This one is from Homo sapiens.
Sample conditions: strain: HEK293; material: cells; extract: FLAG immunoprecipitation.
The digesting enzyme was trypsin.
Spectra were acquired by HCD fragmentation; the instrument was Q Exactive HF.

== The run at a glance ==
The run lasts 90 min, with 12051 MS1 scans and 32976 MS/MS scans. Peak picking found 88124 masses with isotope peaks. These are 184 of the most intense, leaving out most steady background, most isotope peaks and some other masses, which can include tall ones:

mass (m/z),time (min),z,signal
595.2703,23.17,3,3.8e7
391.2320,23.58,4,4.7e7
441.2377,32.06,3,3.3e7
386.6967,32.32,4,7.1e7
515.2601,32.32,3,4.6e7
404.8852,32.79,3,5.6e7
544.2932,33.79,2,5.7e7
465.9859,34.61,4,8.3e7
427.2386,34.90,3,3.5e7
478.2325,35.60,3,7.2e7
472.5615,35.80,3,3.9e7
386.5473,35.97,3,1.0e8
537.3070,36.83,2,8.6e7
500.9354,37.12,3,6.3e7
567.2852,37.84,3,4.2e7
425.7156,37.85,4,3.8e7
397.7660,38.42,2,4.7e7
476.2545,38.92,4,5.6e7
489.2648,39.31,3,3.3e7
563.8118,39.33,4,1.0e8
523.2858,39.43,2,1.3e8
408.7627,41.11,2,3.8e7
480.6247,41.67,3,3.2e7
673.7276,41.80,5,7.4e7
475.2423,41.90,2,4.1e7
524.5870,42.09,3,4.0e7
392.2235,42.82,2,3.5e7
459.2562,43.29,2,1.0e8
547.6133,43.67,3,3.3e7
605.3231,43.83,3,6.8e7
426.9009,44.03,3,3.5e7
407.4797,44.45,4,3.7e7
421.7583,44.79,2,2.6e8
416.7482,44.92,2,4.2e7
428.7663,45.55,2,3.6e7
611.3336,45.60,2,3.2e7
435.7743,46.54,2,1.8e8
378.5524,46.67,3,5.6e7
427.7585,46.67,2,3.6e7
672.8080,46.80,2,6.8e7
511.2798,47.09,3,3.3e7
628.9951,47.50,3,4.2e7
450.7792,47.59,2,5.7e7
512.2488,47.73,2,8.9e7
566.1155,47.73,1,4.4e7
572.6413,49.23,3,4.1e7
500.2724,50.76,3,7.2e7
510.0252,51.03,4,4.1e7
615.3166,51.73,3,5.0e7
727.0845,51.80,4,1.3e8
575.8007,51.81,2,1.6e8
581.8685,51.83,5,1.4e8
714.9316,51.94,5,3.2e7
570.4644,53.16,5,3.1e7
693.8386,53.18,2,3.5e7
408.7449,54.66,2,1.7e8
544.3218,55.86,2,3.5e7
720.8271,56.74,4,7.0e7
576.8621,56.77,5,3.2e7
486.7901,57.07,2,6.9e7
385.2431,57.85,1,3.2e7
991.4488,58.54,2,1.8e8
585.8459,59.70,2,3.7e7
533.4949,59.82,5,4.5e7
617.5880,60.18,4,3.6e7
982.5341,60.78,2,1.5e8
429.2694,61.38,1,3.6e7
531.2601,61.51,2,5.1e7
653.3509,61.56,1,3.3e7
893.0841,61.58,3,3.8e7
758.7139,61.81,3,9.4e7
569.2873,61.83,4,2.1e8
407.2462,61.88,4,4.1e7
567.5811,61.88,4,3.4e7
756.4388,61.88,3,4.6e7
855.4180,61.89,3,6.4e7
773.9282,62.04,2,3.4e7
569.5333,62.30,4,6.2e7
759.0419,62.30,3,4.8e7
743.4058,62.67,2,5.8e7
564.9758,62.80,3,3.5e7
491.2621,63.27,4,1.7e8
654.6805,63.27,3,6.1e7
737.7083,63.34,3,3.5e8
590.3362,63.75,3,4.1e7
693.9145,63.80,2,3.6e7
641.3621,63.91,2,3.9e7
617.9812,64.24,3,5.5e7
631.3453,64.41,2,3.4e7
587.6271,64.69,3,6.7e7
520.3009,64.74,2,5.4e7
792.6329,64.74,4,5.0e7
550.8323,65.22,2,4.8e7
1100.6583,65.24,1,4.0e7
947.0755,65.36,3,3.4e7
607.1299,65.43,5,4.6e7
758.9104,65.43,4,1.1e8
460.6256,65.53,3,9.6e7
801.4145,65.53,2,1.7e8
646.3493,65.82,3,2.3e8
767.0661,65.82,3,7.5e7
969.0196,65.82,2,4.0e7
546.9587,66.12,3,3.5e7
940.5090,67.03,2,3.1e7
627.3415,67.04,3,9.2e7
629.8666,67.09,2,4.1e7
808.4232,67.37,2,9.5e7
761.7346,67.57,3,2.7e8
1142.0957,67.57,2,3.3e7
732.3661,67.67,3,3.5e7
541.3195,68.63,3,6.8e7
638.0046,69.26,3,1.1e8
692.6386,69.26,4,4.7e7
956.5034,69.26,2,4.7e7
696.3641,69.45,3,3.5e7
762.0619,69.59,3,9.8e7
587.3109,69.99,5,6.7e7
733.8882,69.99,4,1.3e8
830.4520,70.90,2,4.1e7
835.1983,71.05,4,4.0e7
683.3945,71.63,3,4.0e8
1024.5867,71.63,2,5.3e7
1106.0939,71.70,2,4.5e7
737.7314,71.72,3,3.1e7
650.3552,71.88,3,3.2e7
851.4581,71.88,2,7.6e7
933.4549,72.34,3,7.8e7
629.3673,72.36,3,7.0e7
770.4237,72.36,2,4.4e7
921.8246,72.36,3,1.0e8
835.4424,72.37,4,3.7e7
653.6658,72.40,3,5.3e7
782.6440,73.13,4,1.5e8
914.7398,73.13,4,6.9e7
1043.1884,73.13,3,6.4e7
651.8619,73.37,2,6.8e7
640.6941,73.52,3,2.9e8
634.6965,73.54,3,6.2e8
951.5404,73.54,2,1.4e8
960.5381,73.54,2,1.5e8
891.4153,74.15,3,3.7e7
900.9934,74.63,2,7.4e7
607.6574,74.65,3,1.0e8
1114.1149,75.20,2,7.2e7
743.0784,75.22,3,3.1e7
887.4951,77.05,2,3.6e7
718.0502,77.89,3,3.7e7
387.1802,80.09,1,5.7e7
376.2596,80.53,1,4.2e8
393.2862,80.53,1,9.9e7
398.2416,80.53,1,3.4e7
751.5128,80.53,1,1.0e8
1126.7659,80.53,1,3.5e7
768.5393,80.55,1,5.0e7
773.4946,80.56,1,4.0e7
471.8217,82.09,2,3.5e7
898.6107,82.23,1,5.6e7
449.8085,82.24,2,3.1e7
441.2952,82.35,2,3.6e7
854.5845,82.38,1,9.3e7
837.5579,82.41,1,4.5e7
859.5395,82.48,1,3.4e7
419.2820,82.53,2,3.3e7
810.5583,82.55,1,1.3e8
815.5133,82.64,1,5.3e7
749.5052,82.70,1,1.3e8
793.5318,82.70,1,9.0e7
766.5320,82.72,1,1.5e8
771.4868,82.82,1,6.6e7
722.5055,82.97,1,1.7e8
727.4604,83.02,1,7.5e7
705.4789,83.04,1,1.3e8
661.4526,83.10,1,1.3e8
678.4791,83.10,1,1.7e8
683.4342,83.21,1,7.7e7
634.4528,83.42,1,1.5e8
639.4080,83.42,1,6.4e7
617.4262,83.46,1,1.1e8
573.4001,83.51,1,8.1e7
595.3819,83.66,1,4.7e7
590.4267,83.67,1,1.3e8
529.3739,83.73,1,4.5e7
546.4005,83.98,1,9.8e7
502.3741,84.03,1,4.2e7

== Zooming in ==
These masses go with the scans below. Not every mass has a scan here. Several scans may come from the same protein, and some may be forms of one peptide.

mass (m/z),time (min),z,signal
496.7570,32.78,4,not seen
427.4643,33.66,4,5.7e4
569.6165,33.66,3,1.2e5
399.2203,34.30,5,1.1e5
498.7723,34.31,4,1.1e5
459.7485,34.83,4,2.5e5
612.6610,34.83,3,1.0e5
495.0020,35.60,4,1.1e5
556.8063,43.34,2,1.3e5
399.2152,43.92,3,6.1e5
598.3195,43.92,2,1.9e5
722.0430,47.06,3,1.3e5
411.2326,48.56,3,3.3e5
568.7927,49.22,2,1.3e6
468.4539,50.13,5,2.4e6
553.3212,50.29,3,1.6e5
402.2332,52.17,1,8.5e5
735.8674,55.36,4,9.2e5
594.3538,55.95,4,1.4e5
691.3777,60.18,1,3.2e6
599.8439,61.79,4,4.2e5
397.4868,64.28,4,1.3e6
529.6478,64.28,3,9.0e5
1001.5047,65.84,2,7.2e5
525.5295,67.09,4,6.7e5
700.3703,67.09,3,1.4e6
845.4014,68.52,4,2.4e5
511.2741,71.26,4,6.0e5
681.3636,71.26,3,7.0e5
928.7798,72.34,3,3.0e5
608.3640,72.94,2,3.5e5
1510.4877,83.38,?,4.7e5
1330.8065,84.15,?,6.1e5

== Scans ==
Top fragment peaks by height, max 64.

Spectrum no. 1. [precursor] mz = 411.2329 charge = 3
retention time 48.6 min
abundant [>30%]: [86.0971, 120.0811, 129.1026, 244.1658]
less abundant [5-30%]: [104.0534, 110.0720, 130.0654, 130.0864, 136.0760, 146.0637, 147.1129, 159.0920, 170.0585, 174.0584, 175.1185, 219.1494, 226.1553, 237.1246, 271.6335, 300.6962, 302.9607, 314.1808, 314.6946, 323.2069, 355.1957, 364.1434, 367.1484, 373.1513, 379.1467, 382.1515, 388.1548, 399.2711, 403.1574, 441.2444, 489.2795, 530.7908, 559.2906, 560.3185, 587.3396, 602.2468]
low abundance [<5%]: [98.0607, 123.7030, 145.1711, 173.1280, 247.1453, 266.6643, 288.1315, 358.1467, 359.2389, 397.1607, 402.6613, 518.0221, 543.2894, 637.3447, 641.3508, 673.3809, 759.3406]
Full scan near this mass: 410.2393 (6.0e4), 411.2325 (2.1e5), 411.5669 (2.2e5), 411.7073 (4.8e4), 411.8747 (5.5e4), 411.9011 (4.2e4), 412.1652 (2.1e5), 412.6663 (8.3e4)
Fragment annotation:
- 147.1129: y1 +K
- 244.1658: y2 +P
- 559.2906: y4 +WE
- 247.1453: b2 +FV
- 489.2795: b4 +KN
- 560.3185: b5 +A
- 543.2894: b9^2+
- 129.1026: y1-18
- 130.0864: y1-17
- 226.1553: y2-18
- 355.1957: y3-18
- 271.6335: y4-17^2+
- 219.1494: a2
- 314.1808: internal-KNA
- 86.0971: imm L/I
- 120.0811: imm F
- 159.0920: imm W
Possible sequences:
1) FVKNALWEPK (confident)

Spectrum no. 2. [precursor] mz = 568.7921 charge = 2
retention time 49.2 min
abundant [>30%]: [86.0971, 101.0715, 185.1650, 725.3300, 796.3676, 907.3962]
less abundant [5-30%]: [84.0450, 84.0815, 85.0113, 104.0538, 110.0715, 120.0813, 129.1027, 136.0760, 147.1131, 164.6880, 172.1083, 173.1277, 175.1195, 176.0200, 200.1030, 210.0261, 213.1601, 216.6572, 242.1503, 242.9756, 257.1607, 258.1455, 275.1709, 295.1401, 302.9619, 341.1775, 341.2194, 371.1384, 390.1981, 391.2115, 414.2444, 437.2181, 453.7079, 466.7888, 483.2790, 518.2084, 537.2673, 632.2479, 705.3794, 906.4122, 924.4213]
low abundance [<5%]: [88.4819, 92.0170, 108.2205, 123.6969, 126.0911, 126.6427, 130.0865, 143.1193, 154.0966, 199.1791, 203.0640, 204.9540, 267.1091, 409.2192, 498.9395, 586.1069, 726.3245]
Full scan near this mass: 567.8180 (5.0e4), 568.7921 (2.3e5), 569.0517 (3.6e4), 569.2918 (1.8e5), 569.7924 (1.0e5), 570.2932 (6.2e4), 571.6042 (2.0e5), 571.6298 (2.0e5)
Fragment annotation:
- 147.1131: y1 +K
- 275.1709: y2 +Q
- 390.1981: y3 +D
- 537.2673: y4 +F
- 725.3300: y6 +GM
- 796.3676: y7 +A
- 924.4213: y8 +Q
- 213.1601: b2 +VI
- 341.2194: b3 +Q
- 129.1027: y1-18
- 130.0865: y1-17
- 257.1607: y2-18
- 258.1455: y2-17
- 906.4122: y8-18
- 907.3962: y8-17
- 453.7079: y8-18^2+
- 185.1650: a2
- 172.1083: internal-QA-28
- 200.1030: internal-QA
- 242.1503: internal-IQ
- 84.0450: imm Q-17
- 84.0815: imm K-17
- 86.0971: imm L/I
- 101.0715: imm Q
- 104.0538: imm M
- 120.0813: imm F
Possible sequences:
1) VIQAGMFDQK (confident)

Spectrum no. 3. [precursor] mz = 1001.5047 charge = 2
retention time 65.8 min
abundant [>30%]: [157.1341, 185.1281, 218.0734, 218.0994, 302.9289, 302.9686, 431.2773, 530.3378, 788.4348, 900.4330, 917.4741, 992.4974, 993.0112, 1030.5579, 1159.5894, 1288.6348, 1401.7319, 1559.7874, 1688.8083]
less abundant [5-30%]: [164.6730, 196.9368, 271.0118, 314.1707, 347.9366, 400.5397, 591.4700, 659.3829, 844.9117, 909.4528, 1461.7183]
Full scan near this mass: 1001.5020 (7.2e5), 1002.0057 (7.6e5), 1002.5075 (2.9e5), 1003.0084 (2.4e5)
Fragment annotation:
- 431.2773: y3 +RQK
- 530.3378: y4 +V
- 659.3829: y5 +E
- 788.4348: y6 +E
- 917.4741: y7 +E
- 1030.5579: y8 +I
- 1159.5894: y9 +E
- 1288.6348: y10 +E
- 1401.7319: y11 +L
- 1559.7874: y13 +GT
- 1688.8083: y14 +E
- 844.9117: y14^2+
- 909.4528: y15^2+ +E
- 185.1281: b2 +AI
- 314.1707: b3 +E
- 900.4330: y7-17
- 157.1341: a2
- 992.4974: parent-18^2+
Possible sequences:
1) AIEEGTLEEIEEEVRQK (confident)

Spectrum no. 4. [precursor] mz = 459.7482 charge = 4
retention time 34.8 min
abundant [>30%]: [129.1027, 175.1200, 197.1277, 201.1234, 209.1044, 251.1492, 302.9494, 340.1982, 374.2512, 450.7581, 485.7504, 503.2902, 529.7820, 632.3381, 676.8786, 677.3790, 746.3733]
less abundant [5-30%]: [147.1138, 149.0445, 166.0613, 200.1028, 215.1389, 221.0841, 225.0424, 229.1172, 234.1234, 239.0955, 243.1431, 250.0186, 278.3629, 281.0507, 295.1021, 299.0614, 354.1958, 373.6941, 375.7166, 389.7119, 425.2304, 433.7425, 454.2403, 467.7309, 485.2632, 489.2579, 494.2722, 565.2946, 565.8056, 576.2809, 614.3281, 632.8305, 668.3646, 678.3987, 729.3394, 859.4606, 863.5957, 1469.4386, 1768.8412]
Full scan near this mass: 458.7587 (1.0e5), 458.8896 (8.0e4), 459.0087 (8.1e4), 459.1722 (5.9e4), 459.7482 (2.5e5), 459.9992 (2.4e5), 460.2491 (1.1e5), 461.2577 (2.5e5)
Fragment annotation:
- 175.1200: y1 +R
- 374.2512: y3 +AK
- 503.2902: y4 +E
- 632.3381: y5 +E
- 746.3733: y6 +N
- 373.6941: y6^2+
- 859.4606: y7 +L
- 494.2722: y8^2+ +Q
- 529.7820: y9^2+ +A
- 565.2946: y10^2+ +A
- 209.1044: b2 +AH
- 354.1958: b6^2+
- 389.7119: b7^2+ +A
- 425.2304: b8^2+ +A
- 489.2579: b9^2+ +Q
- 243.1431: y4-18^2+
- 614.3281: y5-18
- 729.3394: y6-17
- 485.2632: y8-18^2+
- 485.7504: y8-17^2+
- 576.2809: b5-18
Possible sequences:
1) AHQKELAAQLNEEAKR (confident)

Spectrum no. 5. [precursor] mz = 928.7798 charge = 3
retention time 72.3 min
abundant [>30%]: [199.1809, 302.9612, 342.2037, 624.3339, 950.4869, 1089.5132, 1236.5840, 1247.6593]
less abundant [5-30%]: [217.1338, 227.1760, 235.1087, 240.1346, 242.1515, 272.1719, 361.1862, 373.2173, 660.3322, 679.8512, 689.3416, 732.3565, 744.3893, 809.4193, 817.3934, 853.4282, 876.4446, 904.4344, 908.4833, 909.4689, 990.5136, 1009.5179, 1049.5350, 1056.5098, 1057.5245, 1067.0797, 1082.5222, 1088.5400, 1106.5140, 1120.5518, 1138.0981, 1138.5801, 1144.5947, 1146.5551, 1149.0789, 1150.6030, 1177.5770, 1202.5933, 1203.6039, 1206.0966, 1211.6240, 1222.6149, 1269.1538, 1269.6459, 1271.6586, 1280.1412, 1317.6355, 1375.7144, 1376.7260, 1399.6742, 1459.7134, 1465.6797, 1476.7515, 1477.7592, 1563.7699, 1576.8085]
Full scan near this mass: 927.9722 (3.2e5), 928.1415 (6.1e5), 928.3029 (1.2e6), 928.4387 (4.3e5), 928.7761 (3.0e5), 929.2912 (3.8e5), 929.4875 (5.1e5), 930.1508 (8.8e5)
Fragment annotation: no assignments
Possible sequences: unassigned

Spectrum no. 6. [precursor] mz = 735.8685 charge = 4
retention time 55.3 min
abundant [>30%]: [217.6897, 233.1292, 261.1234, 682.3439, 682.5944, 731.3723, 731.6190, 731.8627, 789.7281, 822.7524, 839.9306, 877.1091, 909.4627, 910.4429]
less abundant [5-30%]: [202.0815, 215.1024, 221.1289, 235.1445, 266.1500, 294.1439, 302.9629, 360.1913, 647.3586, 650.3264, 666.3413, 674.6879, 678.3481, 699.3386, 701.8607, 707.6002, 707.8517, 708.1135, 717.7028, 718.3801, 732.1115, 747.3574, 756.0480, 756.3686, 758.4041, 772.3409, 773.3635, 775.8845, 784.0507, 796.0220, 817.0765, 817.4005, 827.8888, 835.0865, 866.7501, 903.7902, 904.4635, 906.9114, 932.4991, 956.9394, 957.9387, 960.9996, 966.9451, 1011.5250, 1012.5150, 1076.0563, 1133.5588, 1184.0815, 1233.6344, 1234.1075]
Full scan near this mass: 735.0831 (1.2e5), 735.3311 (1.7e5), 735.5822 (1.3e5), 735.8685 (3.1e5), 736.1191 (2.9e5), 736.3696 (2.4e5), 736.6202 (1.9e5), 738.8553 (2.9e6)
Fragment annotation:
- 647.3586: y5
- 666.3413: y11^2+
- 701.8607: y12^2+ +A
- 758.4041: y13^2+ +I
- 839.9306: y14^2+ +Y
- 932.4991: y16^2+ +GK
- 960.9996: y17^2+ +G
- 1011.5250: y18^2+ +T
- 674.6879: y18^3+
- 1076.0563: y19^2+ +E
- 717.7028: y19^3+
- 1133.5588: y20^2+ +D
- 756.0480: y20^3+
- 1184.0815: y21^2+ +T
- 789.7281: y21^3+
- 1233.6344: y22^2+ +V
- 822.7524: y22^3+
- 877.1091: y23^3+ +Y
- 909.4627: y24^3+ +P
- 682.3439: y24^4+
- 707.6002: y25^4+ +T
- 215.1024: b2 +[Acetyl]-AT
- 294.1439: b3-18
- 772.3409: b7-18
- 731.3723: parent-18^4+
- 731.6190: parent-17^4+
- 233.1292: internal-PY-28
- 261.1234: internal-PY
- 360.1913: internal-PYV
- 682.5944: y24^4+ iso1
- 707.8517: y25^4+ iso1
Possible sequences:
1) [Acetyl]-ATPYVTDETGGKYIASTQRPDGTWRK (confident)

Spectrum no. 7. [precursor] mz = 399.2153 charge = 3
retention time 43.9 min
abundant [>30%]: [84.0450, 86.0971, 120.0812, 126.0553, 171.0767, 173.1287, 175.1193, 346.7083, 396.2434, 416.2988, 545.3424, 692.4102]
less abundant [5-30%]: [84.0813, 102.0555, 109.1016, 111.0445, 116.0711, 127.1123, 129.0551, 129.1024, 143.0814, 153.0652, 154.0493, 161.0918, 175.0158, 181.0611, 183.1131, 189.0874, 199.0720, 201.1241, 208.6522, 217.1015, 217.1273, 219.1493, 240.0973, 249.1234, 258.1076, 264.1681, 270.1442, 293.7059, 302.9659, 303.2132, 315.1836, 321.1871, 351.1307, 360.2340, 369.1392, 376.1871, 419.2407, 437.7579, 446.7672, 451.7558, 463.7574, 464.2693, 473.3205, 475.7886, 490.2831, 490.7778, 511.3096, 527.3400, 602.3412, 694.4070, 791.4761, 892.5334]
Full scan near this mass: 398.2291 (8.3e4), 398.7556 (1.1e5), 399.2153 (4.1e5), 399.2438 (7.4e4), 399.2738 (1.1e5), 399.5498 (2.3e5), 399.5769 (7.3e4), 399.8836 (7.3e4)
Fragment annotation:
- 175.1193: y1 +R
- 303.2132: y2 +K
- 416.2988: y3 +L
- 208.6522: y3^2+
- 545.3424: y4 +E
- 692.4102: y5 +F
- 346.7083: y5^2+
- 791.4761: y6 +V
- 396.2434: y6^2+
- 892.5334: y7 +T
- 446.7672: y7^2+
- 490.2831: y8^2+ +S
- 264.1681: y4-18^2+
- 437.7579: y7-18^2+
- 199.0720: b2-18
- 102.0555: a1
- 189.0874: a2
- 173.1287: internal-TV-28
- 183.1131: internal-TV-18
- 201.1241: internal-TV
- 376.1871: internal-VFE
- 84.0450: imm E-18
- 84.0813: imm K-17
- 86.0971: imm L/I
- 120.0812: imm F
Possible sequences:
1) ESSTVFELKR (confident)

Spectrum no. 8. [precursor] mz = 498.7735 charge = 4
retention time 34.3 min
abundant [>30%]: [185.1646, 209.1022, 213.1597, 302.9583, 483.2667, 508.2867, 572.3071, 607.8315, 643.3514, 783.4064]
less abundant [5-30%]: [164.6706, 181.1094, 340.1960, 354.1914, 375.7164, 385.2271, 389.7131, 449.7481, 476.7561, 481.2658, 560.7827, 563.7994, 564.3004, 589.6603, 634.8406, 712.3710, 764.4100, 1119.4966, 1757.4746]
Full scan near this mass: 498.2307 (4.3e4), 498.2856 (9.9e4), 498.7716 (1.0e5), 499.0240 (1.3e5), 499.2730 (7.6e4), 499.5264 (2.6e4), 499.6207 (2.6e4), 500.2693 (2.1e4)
Against scan 4, the neutral mass is about 156.10 Da heavier. Shared peaks include that scan's b2, b6^2+ and b7^2+. Moved by the same mass, divided by the ion's charge: scan 4's y9^2+ to 607.8315 (y10^2+ here), y10^2+ to 643.3514 (y11^2+ here).
Fragment annotation:
- 508.2867: y8^2+
- 572.3071: y9^2+ +Q
- 607.8315: y10^2+ +A
- 643.3514: y11^2+ +A
- 764.4100: y13^2+ +EL
- 209.1022: b2 +AH
- 354.1914: b6^2+
- 389.7131: b7^2+ +A
- 563.7994: y9-17^2+
- 634.8406: y11-17^2+
- 181.1094: a2
- 564.3004: y9-17^2+ iso1
Possible sequences:
1) AHQKELAAQLNEEAKRR (fairly confident)

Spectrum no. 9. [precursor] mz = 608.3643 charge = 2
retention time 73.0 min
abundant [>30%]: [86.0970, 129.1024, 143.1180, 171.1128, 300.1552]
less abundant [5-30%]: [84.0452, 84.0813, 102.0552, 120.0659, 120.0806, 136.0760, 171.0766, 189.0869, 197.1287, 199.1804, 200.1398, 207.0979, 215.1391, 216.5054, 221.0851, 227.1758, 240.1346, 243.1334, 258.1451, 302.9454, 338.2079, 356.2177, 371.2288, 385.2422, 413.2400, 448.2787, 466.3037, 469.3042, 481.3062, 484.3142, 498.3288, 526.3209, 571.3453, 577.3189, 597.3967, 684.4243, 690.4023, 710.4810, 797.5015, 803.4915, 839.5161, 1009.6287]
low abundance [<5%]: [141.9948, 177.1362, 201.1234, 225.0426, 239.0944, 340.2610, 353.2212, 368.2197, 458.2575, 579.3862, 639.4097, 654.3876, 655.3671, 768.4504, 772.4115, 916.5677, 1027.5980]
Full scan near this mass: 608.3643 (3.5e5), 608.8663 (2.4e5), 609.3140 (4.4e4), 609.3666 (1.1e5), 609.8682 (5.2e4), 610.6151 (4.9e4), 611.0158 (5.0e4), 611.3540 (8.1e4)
Fragment annotation:
- 120.0659: y1 +T
- 207.0979: y2 +S
- 448.2787: y4 +KL
- 577.3189: y5 +E
- 690.4023: y6 +L
- 803.4915: y7 +L
- 916.5677: y8 +I
- 171.1128: b2 +GI
- 300.1552: b3 +E
- 413.2400: b4 +I
- 526.3209: b5 +L
- 639.4097: b6 +L
- 768.4504: b7 +E
- 1009.6287: b9 +KL
- 102.0552: y1-18
- 189.0869: y2-18
- 1027.5980: y9-18
- 571.3453: y10-17^2+
- 143.1180: a2
- 385.2422: a4
- 498.3288: a5
- 199.1804: internal-IL-28
- 201.1234: internal-LS
- 215.1391: internal-IE-28
- 227.1758: internal-IL
- 240.1346: internal-EK-18
- 243.1334: internal-IE
- 258.1451: internal-EK
- 338.2079: internal-IEI-18
- 340.2610: internal-ILL
- 353.2212: internal-LEK-18
- 356.2177: internal-IEI
- 371.2288: internal-LEK
- 458.2575: internal-EKLS
- 469.3042: internal-IEIL
- 484.3142: internal-LLEK
- 84.0452: imm E-18
- 84.0813: imm K-17
- 86.0970: imm L/I
Possible sequences:
1) GIEILLEKLST (confident)

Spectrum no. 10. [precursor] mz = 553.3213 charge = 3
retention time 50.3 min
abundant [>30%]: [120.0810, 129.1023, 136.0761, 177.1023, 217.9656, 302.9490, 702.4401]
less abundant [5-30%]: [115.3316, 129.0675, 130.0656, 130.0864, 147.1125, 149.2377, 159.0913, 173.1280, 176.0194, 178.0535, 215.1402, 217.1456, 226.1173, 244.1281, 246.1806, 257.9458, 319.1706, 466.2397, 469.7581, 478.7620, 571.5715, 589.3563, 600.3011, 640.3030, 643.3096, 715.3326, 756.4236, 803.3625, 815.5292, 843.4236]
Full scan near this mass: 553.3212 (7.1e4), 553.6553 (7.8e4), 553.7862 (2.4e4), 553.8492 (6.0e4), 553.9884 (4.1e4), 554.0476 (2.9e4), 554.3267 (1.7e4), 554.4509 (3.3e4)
Fragment annotation:
- 147.1125: y1 +K
- 246.1806: y2 +V
- 589.3563: y5 +TIE
- 702.4401: y6 +L
- 815.5292: y7 +I
- 600.3011: b5
- 715.3326: b6 +D
- 843.4236: b7 +K
- 478.7620: b8^2+ +I
- 756.4236: b13^2+
- 129.1023: y1-18
- 130.0864: y1-17
- 469.7581: b8-18^2+
- 173.1280: a2
Possible sequences:
1) SIRNEDKILTIEVK (confident)

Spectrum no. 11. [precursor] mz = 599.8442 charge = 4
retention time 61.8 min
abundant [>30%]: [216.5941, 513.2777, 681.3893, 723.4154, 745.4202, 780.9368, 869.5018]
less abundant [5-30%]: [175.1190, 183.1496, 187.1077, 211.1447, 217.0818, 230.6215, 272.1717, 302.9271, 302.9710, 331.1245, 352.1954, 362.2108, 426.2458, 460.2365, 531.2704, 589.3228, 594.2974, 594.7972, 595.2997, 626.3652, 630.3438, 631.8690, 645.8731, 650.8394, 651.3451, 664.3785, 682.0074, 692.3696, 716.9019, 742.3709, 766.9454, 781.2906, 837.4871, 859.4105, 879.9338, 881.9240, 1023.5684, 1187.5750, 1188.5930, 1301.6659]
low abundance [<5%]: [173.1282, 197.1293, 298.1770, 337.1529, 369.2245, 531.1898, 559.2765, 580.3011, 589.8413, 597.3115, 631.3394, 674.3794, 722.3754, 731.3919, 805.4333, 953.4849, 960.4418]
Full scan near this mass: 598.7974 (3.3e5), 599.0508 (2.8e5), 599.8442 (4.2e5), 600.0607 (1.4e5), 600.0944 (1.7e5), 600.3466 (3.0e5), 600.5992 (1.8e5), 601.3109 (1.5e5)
Fragment annotation:
- 175.1190: y1 +R
- 272.1717: y2 +P
- 369.2245: y3 +P
- 426.2458: y4 +G
- 513.2777: y5 +S
- 626.3652: y6 +L
- 723.4154: y7 +P
- 362.2108: y7^2+
- 869.5018: b7
- 1023.5684: b9 +PG
- 589.3228: b11^2+ +PG
- 645.8731: b12^2+ +L
- 681.3893: b13^2+ +A
- 716.9019: b14^2+ +A
- 745.4202: b15^2+ +G
- 780.9368: b16^2+ +A
- 837.4871: b17^2+ +L
- 352.1954: y3-17
- 183.1496: internal-LP-28
- 211.1447: internal-LP
- 298.1770: internal-PLS
Possible sequences:
1) RITYVVHPGPGLAAGALPLSGPPR (confident)

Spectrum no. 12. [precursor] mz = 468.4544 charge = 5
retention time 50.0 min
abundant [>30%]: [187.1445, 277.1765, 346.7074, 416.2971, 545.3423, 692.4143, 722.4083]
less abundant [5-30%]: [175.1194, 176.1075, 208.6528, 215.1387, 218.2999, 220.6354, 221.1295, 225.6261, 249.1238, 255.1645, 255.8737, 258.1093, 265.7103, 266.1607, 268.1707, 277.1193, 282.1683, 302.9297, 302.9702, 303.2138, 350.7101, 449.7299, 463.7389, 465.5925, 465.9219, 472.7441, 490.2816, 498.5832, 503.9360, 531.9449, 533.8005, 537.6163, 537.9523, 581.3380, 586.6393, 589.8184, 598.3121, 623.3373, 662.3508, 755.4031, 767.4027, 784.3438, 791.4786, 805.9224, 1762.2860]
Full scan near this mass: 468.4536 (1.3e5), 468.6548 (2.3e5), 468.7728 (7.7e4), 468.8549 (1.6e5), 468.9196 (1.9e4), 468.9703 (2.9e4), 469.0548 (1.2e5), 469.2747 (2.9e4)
Compared with scan 7, the neutral mass is about 1142.61 Da heavier. The peaks in common include that scan's y2, y3, y3^2+, y4, y5, y5^2+, y6 and y8^2+.
Fragment annotation:
- 175.1194: y1 +R
- 303.2138: y2 +K
- 416.2971: y3 +L
- 208.6528: y3^2+
- 545.3423: y4 +E
- 692.4143: y5 +F
- 346.7074: y5^2+
- 791.4786: y6 +V
- 490.2816: y8^2+ +ST
- 533.8005: y9^2+ +S
- 598.3121: y10^2+ +E
- 465.5925: y12^3+ +AK
- 755.4031: y13^2+ +D
- 503.9360: y13^3+
- 805.9224: y14^2+ +T
- 537.6163: y14^3+
- 586.6393: y15^3+ +F
- 266.1607: b2 +HK
- 581.3380: b5 +TTI
- 472.7441: b8^2+ +FTD
- 225.6261: b4-18^2+
- 282.1683: b5-18^2+
- 463.7389: b8-18^2+
- 187.1445: internal-TI-28
- 215.1387: internal-TI
- 221.1295: internal-FT-28
- 249.1238: internal-FT
- 277.1193: internal-FE
- 537.9523: y14^3+ iso1
Possible sequences:
1) HKTTIFTDAKESSTVFELKR (confident)

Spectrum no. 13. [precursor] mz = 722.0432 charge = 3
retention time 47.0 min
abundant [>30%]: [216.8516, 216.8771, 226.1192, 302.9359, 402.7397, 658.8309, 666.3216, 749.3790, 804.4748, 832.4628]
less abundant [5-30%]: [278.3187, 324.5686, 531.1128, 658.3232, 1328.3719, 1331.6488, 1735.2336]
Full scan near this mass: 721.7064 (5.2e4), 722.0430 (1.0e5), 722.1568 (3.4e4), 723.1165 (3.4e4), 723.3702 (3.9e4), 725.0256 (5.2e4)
Fragment annotation:
- 749.3790: y6
- 1331.6488: y11
- 666.3216: y11^2+
- 832.4628: b7
- 658.3232: b11^2+
- 658.8309: b11^2+ iso1
Possible sequences:
1) RVKEGYVPQEEVPVYENK via the M+1 peak (tentative)

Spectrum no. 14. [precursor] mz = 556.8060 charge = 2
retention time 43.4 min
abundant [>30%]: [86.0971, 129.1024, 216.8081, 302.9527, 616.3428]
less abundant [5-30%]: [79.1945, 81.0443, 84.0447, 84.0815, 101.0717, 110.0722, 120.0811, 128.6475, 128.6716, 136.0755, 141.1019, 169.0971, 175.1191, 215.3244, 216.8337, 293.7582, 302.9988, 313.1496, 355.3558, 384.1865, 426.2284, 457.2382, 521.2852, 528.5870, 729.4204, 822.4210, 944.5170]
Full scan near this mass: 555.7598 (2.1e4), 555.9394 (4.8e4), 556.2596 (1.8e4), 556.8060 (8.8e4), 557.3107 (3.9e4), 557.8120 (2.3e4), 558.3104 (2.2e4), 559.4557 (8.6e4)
Fragment annotation:
- 175.1191: y1 +R
- 616.3428: y6
- 729.4204: y7 +L
- 944.5170: y9 +SQ
- 521.2852: y10^2+ +P
- 169.0971: b2 +AP
- 384.1865: b4 +SQ
- 141.1019: a2
- 313.1496: internal-PSQ
- 84.0447: imm Q-17
- 86.0971: imm L/I
- 101.0717: imm Q
Possible sequences:
1) APSQLPLSGSR (confident)

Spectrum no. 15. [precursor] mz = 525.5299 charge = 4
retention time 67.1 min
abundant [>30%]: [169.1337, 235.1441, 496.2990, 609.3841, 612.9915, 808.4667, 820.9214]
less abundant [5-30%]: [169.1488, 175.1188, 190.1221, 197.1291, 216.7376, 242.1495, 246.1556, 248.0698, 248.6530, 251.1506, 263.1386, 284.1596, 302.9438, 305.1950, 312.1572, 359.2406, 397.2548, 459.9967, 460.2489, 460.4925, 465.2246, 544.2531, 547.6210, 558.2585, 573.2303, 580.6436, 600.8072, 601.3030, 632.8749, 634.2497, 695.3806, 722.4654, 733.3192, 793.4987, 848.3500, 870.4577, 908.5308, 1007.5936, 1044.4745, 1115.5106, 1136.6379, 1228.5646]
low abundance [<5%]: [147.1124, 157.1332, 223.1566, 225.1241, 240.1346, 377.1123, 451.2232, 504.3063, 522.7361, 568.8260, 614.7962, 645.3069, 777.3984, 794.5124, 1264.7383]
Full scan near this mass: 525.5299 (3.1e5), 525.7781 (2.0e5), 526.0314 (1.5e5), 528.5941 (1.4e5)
Fragment annotation:
- 175.1188: y1 +R
- 246.1556: y2 +A
- 359.2406: y3 +L
- 496.2990: y4 +H
- 248.6530: y4^2+
- 609.3841: y5 +L
- 305.1950: y5^2+
- 722.4654: y6 +L
- 793.4987: y7 +A
- 397.2548: y7^2+
- 908.5308: y8 +D
- 1007.5936: y9 +V
- 504.3063: y9^2+
- 1136.6379: y10 +E
- 568.8260: y10^2+
- 1264.7383: y11 +K
- 632.8749: y11^2+
- 777.3984: y13^2+ +C[Carbamidomethyl]E
- 820.9214: y14^2+ +S
- 547.6210: y14^3+
- 870.4577: y15^2+ +V
- 580.6436: y15^3+
- 612.9915: y16^3+ +P
- 459.9967: y16^4+
- 263.1386: b2 +YV
- 235.1441: a2
- 169.1337: internal-VP-28
- 197.1291: internal-VP
- 223.1566: internal-LH-28
- 248.0698: internal-SC[Carbamidomethyl]
- 251.1506: internal-LH
- 284.1596: internal-PVS
- 377.1123: internal-SC[Carbamidomethyl]E
- 573.2303: internal-PVSC[Carbamidomethyl]E
- 460.2489: y16^4+ iso1
Possible sequences:
1) YVPVSC[Carbamidomethyl]EKEVDALLHLAR (confident)

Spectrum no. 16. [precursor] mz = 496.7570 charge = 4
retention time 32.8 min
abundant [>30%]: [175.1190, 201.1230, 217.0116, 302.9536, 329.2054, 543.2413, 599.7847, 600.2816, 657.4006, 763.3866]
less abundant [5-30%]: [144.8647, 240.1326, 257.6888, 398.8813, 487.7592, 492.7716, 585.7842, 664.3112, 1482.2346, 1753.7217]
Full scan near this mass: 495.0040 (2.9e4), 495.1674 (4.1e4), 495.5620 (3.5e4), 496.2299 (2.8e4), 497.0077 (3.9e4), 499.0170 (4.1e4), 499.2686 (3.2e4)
Fragment annotation:
- 175.1190: y1 +R
- 657.4006: y5
- 329.2054: y5^2+
- 543.2413: b9^2+
- 599.7847: b10^2+ +L
- 664.3112: b11^2+ +E
- 600.2816: b10^2+ iso1
Possible sequences:
1) RRPDQMEDGLEPEKKR (fairly confident)

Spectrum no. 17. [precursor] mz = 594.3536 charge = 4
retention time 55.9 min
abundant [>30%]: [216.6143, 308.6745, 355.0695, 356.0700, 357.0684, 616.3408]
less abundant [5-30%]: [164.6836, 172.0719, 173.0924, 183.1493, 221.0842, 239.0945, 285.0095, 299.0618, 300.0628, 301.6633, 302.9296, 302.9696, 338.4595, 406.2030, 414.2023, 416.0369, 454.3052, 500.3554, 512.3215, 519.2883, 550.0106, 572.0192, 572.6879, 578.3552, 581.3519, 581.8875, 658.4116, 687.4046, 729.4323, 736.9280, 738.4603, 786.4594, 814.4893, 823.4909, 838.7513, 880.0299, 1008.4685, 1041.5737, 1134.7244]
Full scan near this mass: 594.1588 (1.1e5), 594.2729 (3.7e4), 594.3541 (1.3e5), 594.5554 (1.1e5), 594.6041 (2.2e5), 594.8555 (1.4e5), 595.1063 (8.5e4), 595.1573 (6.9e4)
Fragment annotation:
- 406.2030: y4
- 519.2883: y5 +L
- 616.3408: y6 +P
- 308.6745: y6^2+
- 729.4323: y7 +L
- 1041.5737: y10 +PSQ
- 172.0719: b2 +GN
- 414.2023: b4 +IE
- 823.4909: b15^2+
- 880.0299: b16^2+ +L
- 658.4116: b12-18^2+
- 814.4893: b15-18^2+
Possible sequences:
1) GNIELKRPLIKAPSQLPLSGSR (fairly confident)

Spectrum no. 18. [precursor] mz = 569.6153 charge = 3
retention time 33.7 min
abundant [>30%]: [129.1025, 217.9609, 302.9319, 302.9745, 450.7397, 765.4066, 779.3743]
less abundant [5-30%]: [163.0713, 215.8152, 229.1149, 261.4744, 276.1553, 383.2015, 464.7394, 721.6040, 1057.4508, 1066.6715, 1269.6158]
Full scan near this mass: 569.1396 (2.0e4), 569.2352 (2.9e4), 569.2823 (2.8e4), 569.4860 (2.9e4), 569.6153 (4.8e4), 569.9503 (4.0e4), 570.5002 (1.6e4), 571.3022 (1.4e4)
Fragment annotation:
- 276.1553: y2 +EK
- 779.3743: y7
- 1057.4508: y9 +DY
- 765.4066: b6
- 383.2015: b6^2+
- 464.7394: b7^2+ +Y
- 129.1025: y1-18
Possible sequences:
1) HRKEVDYSDSLTEK (fairly confident)

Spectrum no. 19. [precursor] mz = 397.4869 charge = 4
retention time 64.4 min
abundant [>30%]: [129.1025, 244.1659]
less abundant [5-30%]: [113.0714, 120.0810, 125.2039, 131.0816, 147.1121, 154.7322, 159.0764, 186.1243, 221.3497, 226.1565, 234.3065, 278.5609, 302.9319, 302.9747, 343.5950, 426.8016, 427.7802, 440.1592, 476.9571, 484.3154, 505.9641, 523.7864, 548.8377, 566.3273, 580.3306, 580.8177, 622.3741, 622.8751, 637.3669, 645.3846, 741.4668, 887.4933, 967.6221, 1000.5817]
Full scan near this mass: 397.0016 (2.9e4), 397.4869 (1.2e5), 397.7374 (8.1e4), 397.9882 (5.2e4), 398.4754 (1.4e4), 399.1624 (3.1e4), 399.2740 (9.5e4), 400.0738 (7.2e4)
Fragment annotation:
- 147.1121: y1 +K
- 244.1659: y2 +P
- 741.4668: y6
- 427.7802: y7^2+ +L
- 967.6221: y8 +L
- 484.3154: y8^2+
- 548.8377: y9^2+ +E
- 622.3741: y10^2+ +F
- 476.9571: y12^3+ +GK
- 505.9641: y13^3+ +S
- 159.0764: b2 +AS
- 129.1025: y1-18
- 226.1565: y2-18
- 131.0816: a2
- 120.0810: imm F
- 622.8751: y10^2+ iso1
Possible sequences:
1) ASGKFELLDRILPK (confident)

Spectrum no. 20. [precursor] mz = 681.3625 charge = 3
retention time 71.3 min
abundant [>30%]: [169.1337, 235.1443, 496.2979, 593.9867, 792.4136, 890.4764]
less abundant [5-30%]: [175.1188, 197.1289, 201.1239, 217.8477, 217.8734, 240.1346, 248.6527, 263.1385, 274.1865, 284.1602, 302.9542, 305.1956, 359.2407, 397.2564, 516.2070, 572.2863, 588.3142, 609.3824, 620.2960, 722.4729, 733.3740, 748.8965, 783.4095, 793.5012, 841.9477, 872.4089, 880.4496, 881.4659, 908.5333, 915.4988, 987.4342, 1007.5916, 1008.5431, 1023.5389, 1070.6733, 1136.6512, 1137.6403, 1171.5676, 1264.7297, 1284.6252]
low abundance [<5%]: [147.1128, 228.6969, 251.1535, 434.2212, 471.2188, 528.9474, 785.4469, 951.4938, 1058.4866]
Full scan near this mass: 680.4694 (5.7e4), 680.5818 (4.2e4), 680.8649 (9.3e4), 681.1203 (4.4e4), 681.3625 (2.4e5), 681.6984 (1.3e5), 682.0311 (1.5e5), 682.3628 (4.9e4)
Compared with scan 15, this peptide measures about 57.02 Da lighter. Shared peaks include scan 15's y5^2+, y6, y7, y7^2+, y8, y9, y10 and y11. Moved by the same mass, divided by the ion's charge: that scan's y13^2+ to 748.8965, y14^2+ to 792.4136, y15^2+ to 841.9477, y16^3+ to 593.9867.
Fragment annotation:
- 175.1188: y1 +R
- 359.2407: y3 +LA
- 496.2979: y4 +H
- 248.6527: y4^2+
- 609.3824: y5 +L
- 305.1956: y5^2+
- 722.4729: y6 +L
- 793.5012: y7 +A
- 397.2564: y7^2+
- 908.5333: y8 +D
- 1007.5916: y9 +V
- 1136.6512: y10 +E
- 1264.7297: y11 +K
- 748.8965: y13^2+ +CE
- 792.4136: y14^2+ +S
- 841.9477: y15^2+ +V
- 890.4764: y16^2+ +P
- 593.9867: y16^3+
- 263.1385: b2 +YV
- 783.4095: y14-18^2+
- 881.4659: y16-18^2+
- 235.1443: a2
- 169.1337: internal-VP-28
- 197.1289: internal-VP
- 284.1602: internal-PVS
Possible sequences:
1) YVPVSCEKEVDALLHLAR (confident)

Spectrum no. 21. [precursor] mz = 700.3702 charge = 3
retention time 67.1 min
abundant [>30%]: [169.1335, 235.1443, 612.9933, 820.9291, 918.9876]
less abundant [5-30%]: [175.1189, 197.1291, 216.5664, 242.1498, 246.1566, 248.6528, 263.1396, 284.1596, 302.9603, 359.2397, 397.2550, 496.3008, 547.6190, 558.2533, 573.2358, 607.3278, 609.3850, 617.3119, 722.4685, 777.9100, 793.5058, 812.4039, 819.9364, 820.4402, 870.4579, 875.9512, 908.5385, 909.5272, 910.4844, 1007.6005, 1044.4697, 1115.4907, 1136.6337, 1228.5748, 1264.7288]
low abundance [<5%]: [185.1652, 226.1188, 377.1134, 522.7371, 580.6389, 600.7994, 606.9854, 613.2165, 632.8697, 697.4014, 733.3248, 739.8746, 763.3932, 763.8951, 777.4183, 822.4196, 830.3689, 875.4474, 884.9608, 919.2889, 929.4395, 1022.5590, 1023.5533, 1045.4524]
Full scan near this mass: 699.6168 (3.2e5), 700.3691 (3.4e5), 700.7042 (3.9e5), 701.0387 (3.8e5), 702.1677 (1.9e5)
Same neutral mass as scan 15, in a different charge state and at about the same time. The peaks in common include that scan's y9, y10, y11, y11^2+, y14^2+, y15^2+, y15^3+ and y16^3+.
Fragment annotation:
- 175.1189: y1 +R
- 246.1566: y2 +A
- 359.2397: y3 +L
- 496.3008: y4 +H
- 248.6528: y4^2+
- 609.3850: y5 +L
- 722.4685: y6 +L
- 793.5058: y7 +A
- 397.2550: y7^2+
- 908.5385: y8 +D
- 1007.6005: y9 +V
- 1136.6337: y10 +E
- 1264.7288: y11 +K
- 632.8697: y11^2+
- 697.4014: y12^2+ +E
- 777.4183: y13^2+ +C[Carbamidomethyl]
- 820.9291: y14^2+ +S
- 870.4579: y15^2+ +V
- 580.6389: y15^3+
- 918.9876: y16^2+ +P
- 612.9933: y16^3+
- 263.1396: b2 +YV
- 812.4039: y14-17^2+
- 910.4844: y16-17^2+
- 235.1443: a2
- 169.1335: internal-VP-28
- 197.1291: internal-VP
- 284.1596: internal-PVS
- 377.1134: internal-SC[Carbamidomethyl]E
- 573.2358: internal-PVSC[Carbamidomethyl]E
Possible sequences:
1) YVPVSC[Carbamidomethyl]EKEVDALLHLAR (confident)

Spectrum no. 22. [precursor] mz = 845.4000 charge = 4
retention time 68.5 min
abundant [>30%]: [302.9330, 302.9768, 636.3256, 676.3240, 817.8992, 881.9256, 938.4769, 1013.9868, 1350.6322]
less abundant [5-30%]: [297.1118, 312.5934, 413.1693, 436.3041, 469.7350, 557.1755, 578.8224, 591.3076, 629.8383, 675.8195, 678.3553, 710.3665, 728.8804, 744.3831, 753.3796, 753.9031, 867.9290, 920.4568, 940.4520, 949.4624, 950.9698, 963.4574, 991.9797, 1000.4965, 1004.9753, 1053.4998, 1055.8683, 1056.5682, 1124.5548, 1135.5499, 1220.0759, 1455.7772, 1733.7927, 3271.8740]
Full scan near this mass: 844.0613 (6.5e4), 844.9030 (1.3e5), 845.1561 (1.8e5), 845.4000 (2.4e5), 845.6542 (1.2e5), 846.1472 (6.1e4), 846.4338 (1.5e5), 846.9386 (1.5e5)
Fragment annotation:
- 678.3553: y5
- 938.4769: y7 +PY
- 469.7350: y7^2+
- 1053.4998: y8 +D
- 1124.5548: y9 +A
- 1350.6322: y11 +PE
- 675.8195: y11^2+
- 578.8224: b10^2+
- 636.3256: b11^2+ +D
- 753.3796: b13^2+ +FS
- 817.8992: b14^2+ +E
- 881.9256: b15^2+ +Q
- 963.4574: b16^2+ +Y
- 1013.9868: b17^2+ +T
- 676.3240: b17^3+
- 1220.0759: b21^2+
- 920.4568: y7-18
- 744.3831: b13-18^2+
- 1004.9753: b17-18^2+
- 413.1693: internal-PEAD
Possible sequences:
1) RQPYGRDALVDFSEQYTPEADPYFIQDR via the M+2 peak (fairly confident)

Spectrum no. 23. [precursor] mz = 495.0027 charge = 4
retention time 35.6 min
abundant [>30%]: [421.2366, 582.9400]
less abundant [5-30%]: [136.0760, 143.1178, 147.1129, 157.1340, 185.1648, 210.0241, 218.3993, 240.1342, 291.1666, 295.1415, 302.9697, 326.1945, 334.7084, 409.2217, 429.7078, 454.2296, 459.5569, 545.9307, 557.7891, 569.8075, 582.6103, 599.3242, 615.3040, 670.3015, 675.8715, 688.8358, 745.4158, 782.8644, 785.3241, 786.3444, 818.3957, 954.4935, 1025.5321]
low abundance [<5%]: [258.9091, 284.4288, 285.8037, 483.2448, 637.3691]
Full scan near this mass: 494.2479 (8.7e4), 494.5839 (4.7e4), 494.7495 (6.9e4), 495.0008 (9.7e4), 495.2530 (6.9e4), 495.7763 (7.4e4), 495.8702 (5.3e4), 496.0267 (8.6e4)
Fragment annotation:
- 429.7078: y7^2+
- 557.7891: y9^2+ +QK
- 615.3040: y10^2+ +D
- 688.8358: y11^2+ +F
- 459.5569: y11^3+
- 782.8644: y13^2+ +GM
- 818.3957: y14^2+ +A
- 545.9307: y14^3+
- 185.1648: a2
Possible sequences:
1) VIQAGMFDQKSSSHERR via the M+1 peak (fairly confident)

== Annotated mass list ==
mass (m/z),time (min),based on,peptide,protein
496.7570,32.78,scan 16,RRPDQMEDGLEPEKKR,KIFC1
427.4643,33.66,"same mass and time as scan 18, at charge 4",HRKEVDYSDSLTEK,SMARCA4
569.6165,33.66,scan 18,HRKEVDYSDSLTEK,SMARCA4
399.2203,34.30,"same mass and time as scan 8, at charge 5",AHQKELAAQLNEEAKRR,SUPT16H
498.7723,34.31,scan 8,AHQKELAAQLNEEAKRR,SUPT16H
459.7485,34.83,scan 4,AHQKELAAQLNEEAKR,SUPT16H
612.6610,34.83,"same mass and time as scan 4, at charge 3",AHQKELAAQLNEEAKR,SUPT16H
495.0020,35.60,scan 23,VIQAGMFDQKSSSHERR via the M+1 peak,SMARCA4 (or a close relative)
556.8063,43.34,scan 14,APSQLPLSGSR,KIFC1
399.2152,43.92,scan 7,ESSTVFELKR,ELOB
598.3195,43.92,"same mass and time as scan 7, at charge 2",ESSTVFELKR,ELOB
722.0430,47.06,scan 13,RVKEGYVPQEEVPVYENK via the M+1 peak (uncertain),"PYM1, if the peptide is right"
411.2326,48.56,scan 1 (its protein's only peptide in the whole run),FVKNALWEPK,C1D (rests on one peptide)
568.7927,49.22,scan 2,VIQAGMFDQK,SMARCA4 (or a close relative)
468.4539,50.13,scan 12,HKTTIFTDAKESSTVFELKR,ELOB
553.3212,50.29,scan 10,SIRNEDKILTIEVK,DNAJB1
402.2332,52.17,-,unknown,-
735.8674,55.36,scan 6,[Acetyl]-ATPYVTDETGGKYIASTQRPDGTWRK,a variant or close relative of PYM1
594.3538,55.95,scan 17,GNIELKRPLIKAPSQLPLSGSR,KIFC1
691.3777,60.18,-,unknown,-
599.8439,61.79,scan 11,RITYVVHPGPGLAAGALPLSGPPR,LTBP1
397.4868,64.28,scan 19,ASGKFELLDRILPK,SMARCA4 (or a close relative)
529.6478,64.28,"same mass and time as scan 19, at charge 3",ASGKFELLDRILPK,SMARCA4 (or a close relative)
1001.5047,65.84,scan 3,AIEEGTLEEIEEEVRQK,SMARCA4
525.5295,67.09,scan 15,YVPVSC[Carbamidomethyl]EKEVDALLHLAR,KIFC1
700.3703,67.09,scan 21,YVPVSC[Carbamidomethyl]EKEVDALLHLAR,KIFC1
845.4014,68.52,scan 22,RQPYGRDALVDFSEQYTPEADPYFIQDR via the M+2 peak,LTBP1
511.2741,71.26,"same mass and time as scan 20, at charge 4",YVPVSCEKEVDALLHLAR,KIFC1
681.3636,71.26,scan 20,YVPVSCEKEVDALLHLAR,KIFC1
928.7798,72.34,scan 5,unknown,-
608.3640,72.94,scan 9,GIEILLEKLST,PUM3
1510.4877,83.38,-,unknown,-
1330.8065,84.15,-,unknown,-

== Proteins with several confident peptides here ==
- Scans 2, 3, 18, 19 and 23: 5 peptides of SWI/SNF-related matrix-associated actin-dependent regulator of chromatin subfamily A member 4 (SMARCA4, P51532). These scans cover residues 1078-1091, 1228-1244, 1373-1386 and 1391-1407 of its 1647 residues. 3 of the peptides could also come from a close relative.
- Scans 4 and 8: 2 peptides of FACT complex subunit SPT16 (SUPT16H, Q9Y5B9). These scans cover residues 476-492 of its 1047 residues.
- Scans 7 and 12: 2 peptides of Elongin-B (ELOB, Q15370). These scans cover residues 10-29 of its 118 residues.
- Scans 11 and 22: 2 peptides of Latent-transforming growth factor beta-binding protein 1 (LTBP1, Q14766). These scans cover residues 27-50 and 1585-1612 of its 1721 residues.
- Scans 14, 15, 16, 17, 20 and 21: 4 peptides of Kinesin-like protein KIFC1 (KIFC1, Q9BW19). These scans cover residues 13-34, 37-52 and 504-521 of its 673 residues.